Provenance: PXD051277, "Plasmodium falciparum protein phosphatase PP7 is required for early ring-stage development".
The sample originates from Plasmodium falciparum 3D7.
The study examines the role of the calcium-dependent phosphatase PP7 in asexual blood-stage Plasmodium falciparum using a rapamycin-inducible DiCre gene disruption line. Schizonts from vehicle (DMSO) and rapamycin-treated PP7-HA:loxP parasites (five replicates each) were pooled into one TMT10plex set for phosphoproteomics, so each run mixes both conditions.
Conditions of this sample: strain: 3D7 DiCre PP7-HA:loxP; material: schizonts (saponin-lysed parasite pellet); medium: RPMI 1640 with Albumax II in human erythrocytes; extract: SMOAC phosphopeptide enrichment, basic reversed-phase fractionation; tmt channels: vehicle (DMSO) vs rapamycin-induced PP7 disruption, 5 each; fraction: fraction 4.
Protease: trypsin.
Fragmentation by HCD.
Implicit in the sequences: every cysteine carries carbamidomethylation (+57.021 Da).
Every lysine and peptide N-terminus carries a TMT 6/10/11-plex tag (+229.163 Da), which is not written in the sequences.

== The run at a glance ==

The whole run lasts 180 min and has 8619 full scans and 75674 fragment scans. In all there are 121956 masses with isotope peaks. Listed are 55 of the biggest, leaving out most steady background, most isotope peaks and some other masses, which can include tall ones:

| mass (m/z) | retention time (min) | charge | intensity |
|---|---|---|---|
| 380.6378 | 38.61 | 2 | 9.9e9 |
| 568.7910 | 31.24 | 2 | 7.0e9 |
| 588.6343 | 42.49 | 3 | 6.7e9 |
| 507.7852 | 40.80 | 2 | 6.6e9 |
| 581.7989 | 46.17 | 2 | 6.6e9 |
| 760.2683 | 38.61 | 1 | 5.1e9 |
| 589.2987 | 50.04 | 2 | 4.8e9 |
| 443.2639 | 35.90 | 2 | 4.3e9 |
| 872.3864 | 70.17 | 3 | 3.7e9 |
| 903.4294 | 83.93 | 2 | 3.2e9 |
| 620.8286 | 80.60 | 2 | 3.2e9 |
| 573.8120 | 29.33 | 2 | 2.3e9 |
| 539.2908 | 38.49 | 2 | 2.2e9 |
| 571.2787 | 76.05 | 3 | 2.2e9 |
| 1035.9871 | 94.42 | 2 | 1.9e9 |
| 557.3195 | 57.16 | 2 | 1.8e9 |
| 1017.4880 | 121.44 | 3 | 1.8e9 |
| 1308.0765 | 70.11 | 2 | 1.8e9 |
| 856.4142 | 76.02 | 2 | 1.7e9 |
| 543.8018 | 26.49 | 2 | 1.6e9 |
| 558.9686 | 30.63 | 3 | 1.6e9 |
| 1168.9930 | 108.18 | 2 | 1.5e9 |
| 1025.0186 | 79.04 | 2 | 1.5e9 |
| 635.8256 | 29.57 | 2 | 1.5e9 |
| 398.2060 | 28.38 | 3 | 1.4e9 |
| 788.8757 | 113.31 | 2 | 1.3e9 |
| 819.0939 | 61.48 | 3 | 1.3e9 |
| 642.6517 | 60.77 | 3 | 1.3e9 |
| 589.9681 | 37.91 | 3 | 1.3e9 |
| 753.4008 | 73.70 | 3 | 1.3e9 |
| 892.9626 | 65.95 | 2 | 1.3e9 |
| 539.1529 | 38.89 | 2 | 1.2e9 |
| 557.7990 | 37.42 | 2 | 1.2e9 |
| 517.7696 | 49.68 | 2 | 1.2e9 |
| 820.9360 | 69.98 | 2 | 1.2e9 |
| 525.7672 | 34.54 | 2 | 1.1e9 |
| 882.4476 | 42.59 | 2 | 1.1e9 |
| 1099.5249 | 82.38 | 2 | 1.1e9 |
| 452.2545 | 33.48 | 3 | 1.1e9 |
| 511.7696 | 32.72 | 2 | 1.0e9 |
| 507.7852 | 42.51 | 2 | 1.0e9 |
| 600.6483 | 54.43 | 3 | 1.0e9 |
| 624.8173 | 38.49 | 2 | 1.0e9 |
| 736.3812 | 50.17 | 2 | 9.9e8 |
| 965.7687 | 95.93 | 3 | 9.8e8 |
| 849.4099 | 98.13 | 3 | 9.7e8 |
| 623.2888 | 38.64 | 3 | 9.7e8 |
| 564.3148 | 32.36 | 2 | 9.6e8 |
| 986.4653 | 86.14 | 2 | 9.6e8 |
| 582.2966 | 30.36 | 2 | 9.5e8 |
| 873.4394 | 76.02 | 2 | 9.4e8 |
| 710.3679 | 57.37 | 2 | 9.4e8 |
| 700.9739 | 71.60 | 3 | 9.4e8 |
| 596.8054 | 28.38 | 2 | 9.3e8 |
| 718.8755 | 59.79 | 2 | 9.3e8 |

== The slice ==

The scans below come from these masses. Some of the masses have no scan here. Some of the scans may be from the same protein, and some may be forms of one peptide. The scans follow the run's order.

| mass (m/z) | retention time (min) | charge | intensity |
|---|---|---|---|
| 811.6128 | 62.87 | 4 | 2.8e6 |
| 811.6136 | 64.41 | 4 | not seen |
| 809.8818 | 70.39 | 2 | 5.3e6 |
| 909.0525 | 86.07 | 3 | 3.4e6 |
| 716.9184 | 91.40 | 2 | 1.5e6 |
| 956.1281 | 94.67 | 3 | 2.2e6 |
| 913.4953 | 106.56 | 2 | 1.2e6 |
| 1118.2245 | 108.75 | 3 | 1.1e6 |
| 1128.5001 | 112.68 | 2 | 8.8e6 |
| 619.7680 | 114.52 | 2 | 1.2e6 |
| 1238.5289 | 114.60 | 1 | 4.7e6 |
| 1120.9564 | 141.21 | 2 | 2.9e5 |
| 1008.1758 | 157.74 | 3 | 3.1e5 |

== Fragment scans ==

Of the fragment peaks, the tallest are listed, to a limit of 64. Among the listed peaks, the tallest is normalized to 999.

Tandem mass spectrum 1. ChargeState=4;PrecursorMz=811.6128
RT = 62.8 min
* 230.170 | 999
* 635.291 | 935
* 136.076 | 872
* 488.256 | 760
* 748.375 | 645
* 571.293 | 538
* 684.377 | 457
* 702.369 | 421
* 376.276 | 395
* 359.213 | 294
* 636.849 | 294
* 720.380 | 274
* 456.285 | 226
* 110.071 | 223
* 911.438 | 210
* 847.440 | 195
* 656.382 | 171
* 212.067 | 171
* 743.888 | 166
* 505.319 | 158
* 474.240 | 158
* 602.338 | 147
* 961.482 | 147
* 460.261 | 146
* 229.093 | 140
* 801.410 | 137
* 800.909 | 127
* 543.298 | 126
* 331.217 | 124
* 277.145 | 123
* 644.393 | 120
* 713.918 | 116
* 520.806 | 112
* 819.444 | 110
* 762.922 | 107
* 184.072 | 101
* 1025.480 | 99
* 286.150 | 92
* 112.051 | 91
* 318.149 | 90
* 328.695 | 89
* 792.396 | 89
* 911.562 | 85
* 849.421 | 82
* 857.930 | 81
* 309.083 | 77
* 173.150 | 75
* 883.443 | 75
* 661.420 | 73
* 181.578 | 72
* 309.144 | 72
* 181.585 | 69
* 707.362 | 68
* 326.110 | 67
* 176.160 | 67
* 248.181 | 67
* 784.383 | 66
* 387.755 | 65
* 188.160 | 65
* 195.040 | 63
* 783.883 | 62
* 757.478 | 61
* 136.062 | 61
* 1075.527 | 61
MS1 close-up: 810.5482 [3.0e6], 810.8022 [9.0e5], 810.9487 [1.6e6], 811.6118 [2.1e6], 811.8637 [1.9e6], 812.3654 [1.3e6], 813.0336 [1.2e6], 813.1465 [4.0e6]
Best candidate: EEM[Oxidation]LYNNNNNNM[Oxidation]MS[Phospho]YEHIREK, probability 99%
Protein: Uncharacterized protein (PF3D7_1419400, Q8ILQ6)
Assignments: [(230.17, "cleaved tag"), (635.29, "b(3)+"), (136.08, "Imm-Y"), (488.26, "b(2)+"), (748.38, "b(4)+"), (571.29, "b(3)-CH4SO+"), (684.38, "b(4)-CH4SO+"), (702.37, "y(9)-H3PO4++"), (376.28, "y(1)+"), (359.21, "b(1)+"), (636.85, "y(8)-H3PO4++"), (720.38, "a(4)+"), (456.29, "y(5)++"), (110.07, "Imm-H"), (911.44, "b(5)+"), (847.44, "b(5)-CH4SO+"), (505.32, "y(2)+"), (602.34, "y(7)++"), (961.48, "b(6)-CH4SO+"), (460.26, "a(2)+"), (229.09, "int NN"), (331.22, "y(3)++"), (644.39, "y(3)-NH3+"), (520.81, "y(6)++"), (1025.48, "b(6)+"), (286.15, "int RE"), (911.56, "y(5)+"), (883.44, "a(5)+"), (661.42, "y(3)+"), (387.76, "y(4)++"), (757.48, "y(4)-NH3+"), (1075.53, "b(7)-CH4SO+")]

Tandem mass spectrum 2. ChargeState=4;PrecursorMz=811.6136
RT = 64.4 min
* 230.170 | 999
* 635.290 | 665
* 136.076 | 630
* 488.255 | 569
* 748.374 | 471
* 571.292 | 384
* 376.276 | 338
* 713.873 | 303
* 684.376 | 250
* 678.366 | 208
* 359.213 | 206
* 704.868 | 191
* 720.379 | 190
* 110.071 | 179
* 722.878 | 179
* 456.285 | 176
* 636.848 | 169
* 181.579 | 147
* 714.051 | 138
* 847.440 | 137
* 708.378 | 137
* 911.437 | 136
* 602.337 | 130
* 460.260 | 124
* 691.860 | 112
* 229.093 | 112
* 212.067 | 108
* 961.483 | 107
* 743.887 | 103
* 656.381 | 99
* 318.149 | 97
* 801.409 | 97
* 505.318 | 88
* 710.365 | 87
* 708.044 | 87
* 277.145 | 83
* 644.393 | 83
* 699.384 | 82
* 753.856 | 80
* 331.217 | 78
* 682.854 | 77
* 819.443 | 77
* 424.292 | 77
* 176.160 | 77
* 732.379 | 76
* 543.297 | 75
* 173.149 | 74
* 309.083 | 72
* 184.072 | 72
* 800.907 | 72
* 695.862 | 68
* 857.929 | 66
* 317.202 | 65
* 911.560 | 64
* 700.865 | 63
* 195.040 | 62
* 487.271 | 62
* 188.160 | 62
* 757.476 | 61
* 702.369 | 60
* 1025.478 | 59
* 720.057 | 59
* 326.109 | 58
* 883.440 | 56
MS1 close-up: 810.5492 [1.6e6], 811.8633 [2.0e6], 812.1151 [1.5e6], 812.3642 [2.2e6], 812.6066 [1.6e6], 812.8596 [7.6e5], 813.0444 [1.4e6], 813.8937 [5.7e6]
Best candidate: EEM[Oxidation]LY[Phospho]NNNNNNM[Oxidation]MSYEHIREK, probability 40%; or EEM[Oxidation]LY[Phospho]NNNNNNMM[Oxidation]SYEHIREK, probability 35%; or EEMLYNNNNNNM[Oxidation]M[Oxidation]S[Phospho]YEHIREK, probability 15%
Positional isomers that this scan does not fully resolve.
Protein: Uncharacterized protein (PF3D7_1419400, Q8ILQ6)
Assignments (first sequence): [(230.17, "cleaved tag"), (635.29, "b(3)+"), (136.08, "Imm-Y"), (488.26, "b(2)+"), (748.37, "b(4)+"), (571.29, "b(3)-CH4SO+"), (376.28, "y(1)+"), (684.38, "b(4)-CH4SO+"), (359.21, "b(1)+"), (720.38, "a(4)+"), (110.07, "Imm-H"), (456.29, "y(5)++"), (636.85, "y(8)-H2O++"), (602.34, "y(7)++"), (460.26, "a(2)+"), (229.09, "int NN"), (505.32, "y(2)+"), (644.39, "y(3)-NH3+"), (911.56, "y(5)+"), (757.48, "y(4)-NH3+"), (702.37, "y(9)-H2O++")]

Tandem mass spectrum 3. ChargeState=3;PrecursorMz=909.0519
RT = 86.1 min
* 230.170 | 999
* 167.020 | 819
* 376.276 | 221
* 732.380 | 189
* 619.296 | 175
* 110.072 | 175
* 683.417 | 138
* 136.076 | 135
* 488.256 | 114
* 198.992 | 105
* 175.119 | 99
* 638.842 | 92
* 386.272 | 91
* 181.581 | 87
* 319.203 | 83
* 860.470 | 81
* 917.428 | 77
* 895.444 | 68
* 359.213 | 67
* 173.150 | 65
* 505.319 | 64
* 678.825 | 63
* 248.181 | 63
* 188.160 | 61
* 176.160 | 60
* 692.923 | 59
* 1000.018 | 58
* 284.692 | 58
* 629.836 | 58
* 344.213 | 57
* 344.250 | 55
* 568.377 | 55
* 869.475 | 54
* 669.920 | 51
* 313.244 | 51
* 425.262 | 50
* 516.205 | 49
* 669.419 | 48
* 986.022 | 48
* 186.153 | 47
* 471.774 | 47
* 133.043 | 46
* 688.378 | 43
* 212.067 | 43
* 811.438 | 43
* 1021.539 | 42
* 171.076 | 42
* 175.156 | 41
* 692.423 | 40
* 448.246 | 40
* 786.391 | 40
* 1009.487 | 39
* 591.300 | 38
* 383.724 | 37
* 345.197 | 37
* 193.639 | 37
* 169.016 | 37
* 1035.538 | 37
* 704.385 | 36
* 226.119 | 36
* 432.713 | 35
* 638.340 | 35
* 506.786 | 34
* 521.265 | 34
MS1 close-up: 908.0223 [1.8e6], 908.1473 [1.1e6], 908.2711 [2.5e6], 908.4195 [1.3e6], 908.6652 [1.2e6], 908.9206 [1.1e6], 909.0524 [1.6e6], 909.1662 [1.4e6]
Best candidate: EEMLYNNNNNNMMS[Phospho]YEHIR, probability 98%
Protein: Uncharacterized protein (PF3D7_1419400, Q8ILQ6)
Assignments: [(230.17, "cleaved tag"), (732.38, "b(4)+"), (619.30, "b(3)+"), (110.07, "Imm-H"), (136.08, "Imm-Y"), (488.26, "b(2)+"), (175.12, "y(1)+"), (917.43, "y(7)-H3PO4+"), (895.44, "b(5)+"), (359.21, "b(1)+"), (425.26, "y(3)+"), (786.39, "y(6)-H3PO4+"), (1009.49, "b(6)+"), (591.30, "a(3)+"), (704.39, "a(4)+")]

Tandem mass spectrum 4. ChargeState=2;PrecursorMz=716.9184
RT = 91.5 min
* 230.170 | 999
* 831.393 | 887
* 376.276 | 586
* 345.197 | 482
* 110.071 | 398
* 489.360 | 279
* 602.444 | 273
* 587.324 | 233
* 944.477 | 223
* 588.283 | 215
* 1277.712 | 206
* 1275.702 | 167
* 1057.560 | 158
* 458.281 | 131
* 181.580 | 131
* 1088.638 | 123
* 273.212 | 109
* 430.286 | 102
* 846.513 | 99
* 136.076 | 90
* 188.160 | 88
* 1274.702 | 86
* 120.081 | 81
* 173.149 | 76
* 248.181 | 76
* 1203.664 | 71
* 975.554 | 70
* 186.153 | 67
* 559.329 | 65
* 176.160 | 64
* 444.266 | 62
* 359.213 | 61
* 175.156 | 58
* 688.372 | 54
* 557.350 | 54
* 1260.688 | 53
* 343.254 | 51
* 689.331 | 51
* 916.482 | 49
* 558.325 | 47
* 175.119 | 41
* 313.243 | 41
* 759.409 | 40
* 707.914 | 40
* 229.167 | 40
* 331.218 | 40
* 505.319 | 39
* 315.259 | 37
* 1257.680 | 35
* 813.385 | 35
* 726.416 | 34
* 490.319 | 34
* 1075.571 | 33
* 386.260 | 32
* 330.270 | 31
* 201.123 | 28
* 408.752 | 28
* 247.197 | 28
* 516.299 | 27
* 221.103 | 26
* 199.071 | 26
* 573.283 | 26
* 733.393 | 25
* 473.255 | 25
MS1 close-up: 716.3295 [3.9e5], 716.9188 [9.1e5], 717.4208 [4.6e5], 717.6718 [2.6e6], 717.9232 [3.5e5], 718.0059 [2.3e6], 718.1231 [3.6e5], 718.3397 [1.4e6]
Best candidate: DLEEDILK, probability 80%; or anything else, probability 20%
Protein: Circumsporozoite protein (PF3D7_0220000, O96275), if the peptide is right
Assignments: [(230.17, "cleaved tag"), (831.39, "b(5)+"), (376.28, "y(1)+"), (345.20, "b(1)+"), (489.36, "y(2)+"), (602.44, "y(3)+"), (587.32, "b(3)+"), (944.48, "b(6)+"), (1057.56, "b(7)+"), (458.28, "b(2)+"), (1088.64, "y(7)+"), (430.29, "a(2)+"), (846.51, "y(5)+"), (975.55, "y(6)+"), (559.33, "a(3)+"), (916.48, "a(6)+"), (707.91, "parent-H2O++"), (813.39, "b(5)-H2O+")]

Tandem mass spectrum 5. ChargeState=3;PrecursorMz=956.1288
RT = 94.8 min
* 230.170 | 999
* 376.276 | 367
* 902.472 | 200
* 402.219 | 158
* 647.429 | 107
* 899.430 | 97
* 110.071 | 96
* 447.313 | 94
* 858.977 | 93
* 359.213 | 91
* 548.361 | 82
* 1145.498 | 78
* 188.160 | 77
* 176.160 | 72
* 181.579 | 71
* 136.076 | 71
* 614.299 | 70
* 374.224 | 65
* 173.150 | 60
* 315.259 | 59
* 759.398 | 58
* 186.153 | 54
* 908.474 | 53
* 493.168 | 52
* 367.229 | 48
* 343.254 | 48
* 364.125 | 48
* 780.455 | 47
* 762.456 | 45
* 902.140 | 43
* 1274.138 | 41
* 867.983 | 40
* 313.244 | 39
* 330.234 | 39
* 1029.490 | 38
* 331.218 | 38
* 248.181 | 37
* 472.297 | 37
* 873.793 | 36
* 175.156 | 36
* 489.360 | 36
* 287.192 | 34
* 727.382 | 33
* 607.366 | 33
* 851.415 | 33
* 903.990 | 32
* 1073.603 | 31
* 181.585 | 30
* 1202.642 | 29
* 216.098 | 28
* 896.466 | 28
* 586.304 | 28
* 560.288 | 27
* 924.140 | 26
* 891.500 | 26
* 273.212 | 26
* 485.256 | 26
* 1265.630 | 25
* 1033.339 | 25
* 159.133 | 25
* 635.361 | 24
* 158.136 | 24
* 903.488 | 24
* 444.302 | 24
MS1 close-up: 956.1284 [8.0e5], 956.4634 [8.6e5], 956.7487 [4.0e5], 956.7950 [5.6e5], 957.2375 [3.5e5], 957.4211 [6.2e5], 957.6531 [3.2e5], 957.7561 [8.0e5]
Best candidate: GDM[Oxidation]ELGDMDKES[Phospho]LEDVTAK, probability 90%; or GDMELGDM[Oxidation]DKES[Phospho]LEDVTAK, probability 10%
Positional isomers that this scan does not fully resolve.
Protein: Circumsporozoite protein (PF3D7_0220000, O96275)
Assignments (first sequence): [(230.17, "cleaved tag"), (376.28, "y(1)+"), (402.22, "b(2)+"), (647.43, "y(4)+"), (899.43, "b(7)-CH4SO+"), (447.31, "y(2)+"), (548.36, "y(3)+"), (1145.50, "b(9)-CH4SO+"), (614.30, "b(4)-CH4SO+"), (374.22, "a(2)+"), (780.46, "y(10)-H3PO4++"), (762.46, "y(5)+"), (1029.49, "y(14)-H2O++"), (287.19, "b(1)+"), (727.38, "b(5)-CH4SO+"), (903.99, "y(12)-H3PO4++ isotope"), (1073.60, "y(8)-H3PO4+"), (1202.64, "y(9)-H3PO4+"), (891.50, "y(6)+"), (485.26, "b(3)-CH4SO+"), (903.49, "y(12)-H3PO4++")]

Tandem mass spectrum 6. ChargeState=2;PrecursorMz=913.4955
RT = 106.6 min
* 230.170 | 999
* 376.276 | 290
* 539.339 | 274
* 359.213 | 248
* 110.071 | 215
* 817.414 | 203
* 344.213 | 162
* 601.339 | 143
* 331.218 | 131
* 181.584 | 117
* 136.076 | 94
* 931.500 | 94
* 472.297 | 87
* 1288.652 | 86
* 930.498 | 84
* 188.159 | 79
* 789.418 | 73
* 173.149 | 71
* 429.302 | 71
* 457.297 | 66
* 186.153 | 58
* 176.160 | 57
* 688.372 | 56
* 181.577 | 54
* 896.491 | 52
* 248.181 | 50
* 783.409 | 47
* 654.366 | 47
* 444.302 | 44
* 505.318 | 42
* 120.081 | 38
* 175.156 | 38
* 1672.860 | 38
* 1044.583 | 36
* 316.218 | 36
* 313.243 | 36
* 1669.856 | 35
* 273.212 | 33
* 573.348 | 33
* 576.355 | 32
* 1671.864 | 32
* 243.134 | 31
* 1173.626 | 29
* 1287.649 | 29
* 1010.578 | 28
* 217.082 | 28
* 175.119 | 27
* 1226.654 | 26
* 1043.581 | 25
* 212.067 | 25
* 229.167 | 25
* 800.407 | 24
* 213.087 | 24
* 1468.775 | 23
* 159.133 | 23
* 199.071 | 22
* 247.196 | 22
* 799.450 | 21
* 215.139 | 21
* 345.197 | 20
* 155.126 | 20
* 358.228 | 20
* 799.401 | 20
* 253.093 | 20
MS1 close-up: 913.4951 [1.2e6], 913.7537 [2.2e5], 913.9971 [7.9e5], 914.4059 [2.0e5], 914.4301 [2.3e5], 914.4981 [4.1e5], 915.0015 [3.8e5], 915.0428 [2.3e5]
Best candidate: ELESEILEDYK, probability 99%
Protein: Circumsporozoite protein (PF3D7_0220000, O96275)
Assignments: [(230.17, "cleaved tag"), (376.28, "y(1)+"), (539.34, "y(2)+"), (359.21, "b(1)+"), (817.41, "b(5)+"), (601.34, "b(3)+"), (331.22, "a(1)+"), (136.08, "Imm-Y"), (931.50, "b(6)+ isotope"), (472.30, "b(2)+"), (930.50, "b(6)+"), (789.42, "a(5)+"), (688.37, "b(4)+"), (896.49, "y(5)+"), (783.41, "y(4)+"), (654.37, "y(3)+"), (444.30, "a(2)+"), (573.35, "a(3)+"), (1287.65, "b(9)+"), (1043.58, "b(7)+"), (799.40, "b(5)-H2O+")]

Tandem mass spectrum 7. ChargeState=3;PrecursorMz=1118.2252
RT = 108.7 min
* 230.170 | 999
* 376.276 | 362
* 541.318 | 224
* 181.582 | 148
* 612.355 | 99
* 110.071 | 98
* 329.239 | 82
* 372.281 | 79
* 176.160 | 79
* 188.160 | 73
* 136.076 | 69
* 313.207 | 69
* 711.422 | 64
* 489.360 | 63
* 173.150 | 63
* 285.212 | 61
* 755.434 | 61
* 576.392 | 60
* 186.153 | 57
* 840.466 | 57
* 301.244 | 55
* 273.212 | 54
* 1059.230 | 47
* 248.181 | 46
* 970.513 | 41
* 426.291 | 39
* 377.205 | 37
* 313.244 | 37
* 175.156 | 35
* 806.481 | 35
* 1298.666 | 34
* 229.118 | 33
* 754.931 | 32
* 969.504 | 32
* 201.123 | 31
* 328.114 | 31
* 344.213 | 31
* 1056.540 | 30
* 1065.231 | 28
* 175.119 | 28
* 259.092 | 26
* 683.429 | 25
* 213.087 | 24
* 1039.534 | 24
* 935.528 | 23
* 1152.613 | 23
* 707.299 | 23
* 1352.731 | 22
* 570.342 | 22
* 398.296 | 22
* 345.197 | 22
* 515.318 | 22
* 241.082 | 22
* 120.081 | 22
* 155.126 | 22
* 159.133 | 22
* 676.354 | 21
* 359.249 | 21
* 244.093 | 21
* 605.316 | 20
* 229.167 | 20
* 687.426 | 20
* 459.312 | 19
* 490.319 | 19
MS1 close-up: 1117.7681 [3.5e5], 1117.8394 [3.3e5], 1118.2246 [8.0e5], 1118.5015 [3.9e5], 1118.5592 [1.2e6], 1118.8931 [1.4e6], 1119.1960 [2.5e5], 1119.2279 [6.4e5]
Best candidate: M[Oxidation]IDAVEES[Phospho]IEISSDSKEETESIK, probability 35%; or M[Oxidation]IDAVEESIEIS[Phospho]SDSKEETESIK, probability 25%; or M[Oxidation]IDAVEESIEISS[Phospho]DSKEETESIK, probability 25%; or anything else, probability 15%
Positional isomers that this scan does not fully resolve.
Protein: Circumsporozoite protein (PF3D7_0220000, O96275)
Assignments (first sequence): [(230.17, "cleaved tag"), (376.28, "y(1)+"), (541.32, "b(3)-CH4SO+"), (612.36, "b(4)-CH4SO+"), (711.42, "y(8)++"), (489.36, "y(2)+"), (576.39, "y(3)+"), (840.47, "b(6)-CH4SO+"), (426.29, "b(2)-CH4SO+"), (377.21, "b(1)+"), (806.48, "y(5)+"), (754.93, "y(9)++"), (969.50, "b(7)-CH4SO+"), (344.21, "y(4)-H2O++"), (935.53, "y(6)+"), (676.35, "b(4)+"), (359.25, "y(1)-NH3+"), (605.32, "b(3)+"), (687.43, "y(4)-H2O+")]

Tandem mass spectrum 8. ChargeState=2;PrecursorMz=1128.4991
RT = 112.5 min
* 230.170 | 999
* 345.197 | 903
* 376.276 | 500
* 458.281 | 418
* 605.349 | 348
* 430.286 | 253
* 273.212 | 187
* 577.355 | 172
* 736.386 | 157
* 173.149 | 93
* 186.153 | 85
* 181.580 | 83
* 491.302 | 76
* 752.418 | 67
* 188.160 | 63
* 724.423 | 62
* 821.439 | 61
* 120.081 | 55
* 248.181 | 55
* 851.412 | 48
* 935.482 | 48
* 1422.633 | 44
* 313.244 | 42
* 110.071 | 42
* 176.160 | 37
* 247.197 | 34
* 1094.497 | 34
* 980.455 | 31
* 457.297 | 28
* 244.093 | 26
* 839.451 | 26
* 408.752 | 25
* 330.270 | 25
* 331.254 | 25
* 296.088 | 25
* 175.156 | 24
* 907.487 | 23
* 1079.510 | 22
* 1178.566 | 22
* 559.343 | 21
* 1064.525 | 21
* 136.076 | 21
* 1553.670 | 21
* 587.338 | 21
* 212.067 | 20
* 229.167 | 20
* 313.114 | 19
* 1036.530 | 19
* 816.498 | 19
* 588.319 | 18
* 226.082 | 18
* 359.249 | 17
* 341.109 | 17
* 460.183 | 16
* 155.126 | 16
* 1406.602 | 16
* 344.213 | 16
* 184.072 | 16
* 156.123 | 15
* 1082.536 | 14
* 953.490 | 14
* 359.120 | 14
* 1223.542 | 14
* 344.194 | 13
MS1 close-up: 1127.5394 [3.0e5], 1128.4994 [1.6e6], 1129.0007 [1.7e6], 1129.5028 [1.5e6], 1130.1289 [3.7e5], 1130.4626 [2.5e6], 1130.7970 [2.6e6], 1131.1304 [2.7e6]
Best candidate: DLFFS[Phospho]NENEDMNDK, probability 99%
Protein: Uncharacterized protein (PF3D7_1419400, Q8ILQ6)
Assignments: [(230.17, "cleaved tag"), (345.20, "b(1)+"), (376.28, "y(1)+"), (458.28, "b(2)+"), (605.35, "b(3)+"), (430.29, "a(2)+"), (577.36, "a(3)+"), (736.39, "y(4)+"), (491.30, "y(2)+"), (752.42, "b(4)+"), (724.42, "a(4)+"), (821.44, "b(5)-H3PO4+"), (120.08, "Imm-F"), (851.41, "y(5)+"), (935.48, "b(6)-H3PO4+"), (1422.63, "b(10)-H3PO4+"), (1094.50, "y(7)+"), (980.46, "y(6)+"), (244.09, "int NE"), (1079.51, "parent-H3PO4++"), (1178.57, "b(8)-H3PO4+"), (1064.53, "b(7)-H3PO4+"), (1553.67, "b(11)-H3PO4+"), (587.34, "b(3)-H2O+"), (588.32, "y(3)-NH3+"), (226.08, "int NE-H2O"), (359.25, "y(1)-NH3+"), (341.11, "int NED-H2O"), (1406.60, "y(10)-H3PO4+"), (359.12, "int NED"), (1223.54, "y(8)+")]

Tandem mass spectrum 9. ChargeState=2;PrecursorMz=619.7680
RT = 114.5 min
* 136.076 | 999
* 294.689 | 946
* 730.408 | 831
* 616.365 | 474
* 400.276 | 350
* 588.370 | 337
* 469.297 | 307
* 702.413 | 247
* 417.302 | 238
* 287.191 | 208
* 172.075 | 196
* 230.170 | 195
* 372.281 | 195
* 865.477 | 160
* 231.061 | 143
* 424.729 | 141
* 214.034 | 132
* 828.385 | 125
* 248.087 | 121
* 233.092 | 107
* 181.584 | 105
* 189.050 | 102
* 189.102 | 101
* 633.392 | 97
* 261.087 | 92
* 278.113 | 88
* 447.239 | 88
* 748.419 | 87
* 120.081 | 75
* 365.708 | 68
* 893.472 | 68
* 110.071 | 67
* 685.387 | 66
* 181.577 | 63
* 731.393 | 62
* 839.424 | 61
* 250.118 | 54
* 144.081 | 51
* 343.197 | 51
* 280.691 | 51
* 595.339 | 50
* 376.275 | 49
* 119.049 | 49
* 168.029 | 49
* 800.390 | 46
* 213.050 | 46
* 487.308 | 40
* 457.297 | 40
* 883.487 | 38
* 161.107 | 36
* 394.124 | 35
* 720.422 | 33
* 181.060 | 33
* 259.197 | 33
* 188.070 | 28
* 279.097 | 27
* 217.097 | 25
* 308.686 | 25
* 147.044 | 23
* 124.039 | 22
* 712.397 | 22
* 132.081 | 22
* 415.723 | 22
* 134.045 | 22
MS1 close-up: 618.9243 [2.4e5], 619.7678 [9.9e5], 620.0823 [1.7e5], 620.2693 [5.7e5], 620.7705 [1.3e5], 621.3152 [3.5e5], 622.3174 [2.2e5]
Best candidate: GLS[Phospho]FNYND, probability 99%
Protein: DnaJ protein, putative (PF3D7_1143200, Q8IHT4)
Assignments: [(136.08, "Imm-Y"), (730.41, "b(5)-H3PO4+"), (616.37, "b(4)-H3PO4+"), (400.28, "b(2)+"), (469.30, "b(3)-H3PO4+"), (287.19, "b(1)+"), (230.17, "cleaved tag"), (372.28, "a(2)+"), (231.06, "y(2)-NH3+"), (828.39, "b(5)+"), (248.09, "y(2)+"), (278.11, "int NY"), (120.08, "Imm-F"), (893.47, "b(6)-H3PO4+"), (250.12, "int NY-CO"), (800.39, "a(5)+"), (394.12, "y(3)-NH3+"), (259.20, "a(1)+"), (134.05, "y(1)+")]

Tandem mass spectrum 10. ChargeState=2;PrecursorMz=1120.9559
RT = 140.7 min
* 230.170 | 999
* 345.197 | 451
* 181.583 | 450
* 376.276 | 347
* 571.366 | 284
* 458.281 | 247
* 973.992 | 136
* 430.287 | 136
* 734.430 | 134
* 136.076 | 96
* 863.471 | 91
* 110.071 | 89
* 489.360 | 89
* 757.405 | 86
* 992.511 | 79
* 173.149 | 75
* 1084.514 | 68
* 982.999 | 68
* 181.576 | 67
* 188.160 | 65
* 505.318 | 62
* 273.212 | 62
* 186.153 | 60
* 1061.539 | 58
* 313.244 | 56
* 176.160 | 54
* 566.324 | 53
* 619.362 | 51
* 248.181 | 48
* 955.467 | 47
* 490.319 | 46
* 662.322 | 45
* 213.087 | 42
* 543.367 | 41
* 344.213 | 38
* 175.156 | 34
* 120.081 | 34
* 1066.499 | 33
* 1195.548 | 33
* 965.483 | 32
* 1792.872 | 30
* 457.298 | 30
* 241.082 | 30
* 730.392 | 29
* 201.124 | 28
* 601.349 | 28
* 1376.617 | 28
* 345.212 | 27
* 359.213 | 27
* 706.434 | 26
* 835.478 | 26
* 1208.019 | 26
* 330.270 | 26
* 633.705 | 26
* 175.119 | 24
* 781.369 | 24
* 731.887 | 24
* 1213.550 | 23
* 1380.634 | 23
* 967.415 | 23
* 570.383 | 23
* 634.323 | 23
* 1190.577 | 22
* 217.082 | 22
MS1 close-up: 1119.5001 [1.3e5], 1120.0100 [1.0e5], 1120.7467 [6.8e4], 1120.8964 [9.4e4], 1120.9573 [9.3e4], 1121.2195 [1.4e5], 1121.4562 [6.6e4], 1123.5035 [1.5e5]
Best candidate: DILYEES[Phospho]ES[Phospho]S[Phospho]NEK, probability 98%
Protein: Uncharacterized protein (PF3D7_1419400, Q8ILQ6)
Assignments: [(230.17, "cleaved tag"), (345.20, "b(1)+"), (376.28, "y(1)+"), (571.37, "b(3)+"), (458.28, "b(2)+"), (430.29, "a(2)+"), (734.43, "b(4)+"), (136.08, "Imm-Y"), (863.47, "b(5)+"), (992.51, "b(6)+"), (505.32, "y(2)+"), (1061.54, "b(7)-H3PO4+"), (619.36, "y(3)+"), (543.37, "a(3)+"), (601.35, "y(3)-H2O+"), (706.43, "a(4)+"), (835.48, "a(5)+"), (1190.58, "b(8)-H3PO4+")]

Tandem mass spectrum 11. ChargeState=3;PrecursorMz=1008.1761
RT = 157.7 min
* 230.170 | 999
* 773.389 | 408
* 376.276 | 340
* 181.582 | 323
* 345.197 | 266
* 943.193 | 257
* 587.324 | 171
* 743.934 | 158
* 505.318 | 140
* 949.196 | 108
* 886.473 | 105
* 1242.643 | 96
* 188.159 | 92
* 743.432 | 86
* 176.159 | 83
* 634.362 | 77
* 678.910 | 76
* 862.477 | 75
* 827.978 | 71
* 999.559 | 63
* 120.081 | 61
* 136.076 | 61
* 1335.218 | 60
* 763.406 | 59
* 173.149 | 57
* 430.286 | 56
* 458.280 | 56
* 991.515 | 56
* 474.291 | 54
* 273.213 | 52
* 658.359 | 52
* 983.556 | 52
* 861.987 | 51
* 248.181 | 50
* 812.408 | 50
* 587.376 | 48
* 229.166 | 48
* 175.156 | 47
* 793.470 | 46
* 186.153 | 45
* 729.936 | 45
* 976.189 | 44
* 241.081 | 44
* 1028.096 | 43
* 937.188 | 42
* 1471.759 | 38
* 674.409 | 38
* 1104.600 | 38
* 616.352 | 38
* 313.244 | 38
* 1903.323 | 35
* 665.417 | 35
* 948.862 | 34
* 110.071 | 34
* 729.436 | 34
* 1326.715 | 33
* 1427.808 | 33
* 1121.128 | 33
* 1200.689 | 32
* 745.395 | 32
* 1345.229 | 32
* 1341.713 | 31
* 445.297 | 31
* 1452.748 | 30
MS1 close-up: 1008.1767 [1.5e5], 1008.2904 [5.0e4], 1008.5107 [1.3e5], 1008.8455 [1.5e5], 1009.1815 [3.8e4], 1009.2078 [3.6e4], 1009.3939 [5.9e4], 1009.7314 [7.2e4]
Best candidate: DLEADILKEVS[Phospho]S[Phospho]LEVEEEK, probability 99%
Protein: Circumsporozoite protein (PF3D7_0220000, O96275)
Assignments: [(230.17, "cleaved tag"), (773.39, "b(5)+"), (376.28, "y(1)+"), (345.20, "b(1)+"), (587.32, "b(3)+"), (505.32, "y(2)+"), (886.47, "b(6)+"), (743.43, "b(9)++"), (634.36, "y(3)+"), (678.91, "b(8)++"), (862.48, "y(5)+"), (999.56, "b(7)+"), (763.41, "y(4)+"), (430.29, "a(2)+"), (458.28, "b(2)+"), (991.52, "y(6)+"), (658.36, "b(4)+"), (1104.60, "y(7)+"), (616.35, "y(3)-H2O+"), (745.40, "y(4)-H2O+")]

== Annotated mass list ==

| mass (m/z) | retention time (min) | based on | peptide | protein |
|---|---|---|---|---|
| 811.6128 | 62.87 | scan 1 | EEM[Oxidation]LYNNNNNNM[Oxidation]MS[Phospho]YEHIREK | Uncharacterized protein (Q8ILQ6) |
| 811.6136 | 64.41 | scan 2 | EEM[Oxidation]LY[Phospho]NNNNNNM[Oxidation]MSYEHIREK (site uncertain) | Uncharacterized protein (Q8ILQ6) |
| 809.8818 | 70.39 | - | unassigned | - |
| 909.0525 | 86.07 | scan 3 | EEMLYNNNNNNMMS[Phospho]YEHIR | Uncharacterized protein (Q8ILQ6) |
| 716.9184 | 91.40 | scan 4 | DLEEDILK (uncertain) | Circumsporozoite protein (O96275), if the peptide is right |
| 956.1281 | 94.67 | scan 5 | GDM[Oxidation]ELGDMDKES[Phospho]LEDVTAK (site uncertain) | Circumsporozoite protein (O96275) |
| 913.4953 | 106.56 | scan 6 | ELESEILEDYK | Circumsporozoite protein (O96275) |
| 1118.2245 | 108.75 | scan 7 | M[Oxidation]IDAVEES[Phospho]IEISSDSKEETESIK (site uncertain) | Circumsporozoite protein (O96275) |
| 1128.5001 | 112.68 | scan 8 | DLFFS[Phospho]NENEDMNDK | Uncharacterized protein (Q8ILQ6) |
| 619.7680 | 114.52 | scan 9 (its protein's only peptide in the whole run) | GLS[Phospho]FNYND | DnaJ protein, putative (Q8IHT4) (rests on one peptide) |
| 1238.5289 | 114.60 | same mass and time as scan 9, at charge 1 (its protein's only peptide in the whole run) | GLS[Phospho]FNYND | DnaJ protein, putative (Q8IHT4) (rests on one peptide) |
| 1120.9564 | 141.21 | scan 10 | DILYEES[Phospho]ES[Phospho]S[Phospho]NEK | Uncharacterized protein (Q8ILQ6) |
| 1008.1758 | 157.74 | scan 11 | DLEADILKEVS[Phospho]S[Phospho]LEVEEEK | Circumsporozoite protein (O96275) |

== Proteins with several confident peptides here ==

- Scans 1, 2, 3, 8 and 10: 4 peptides of Uncharacterized protein (PF3D7_1419400, Q8ILQ6). These scans cover residues 293-306, 367-387 and 460-472 of its 2201 residues.
- Scans 5, 6, 7 and 11: 4 peptides of Circumsporozoite protein (PF3D7_0220000, O96275). These scans cover residues 940-962, 1104-1114, 1147-1165 and 1211-1229 of its 1558 residues. Scan 4 may belong here too.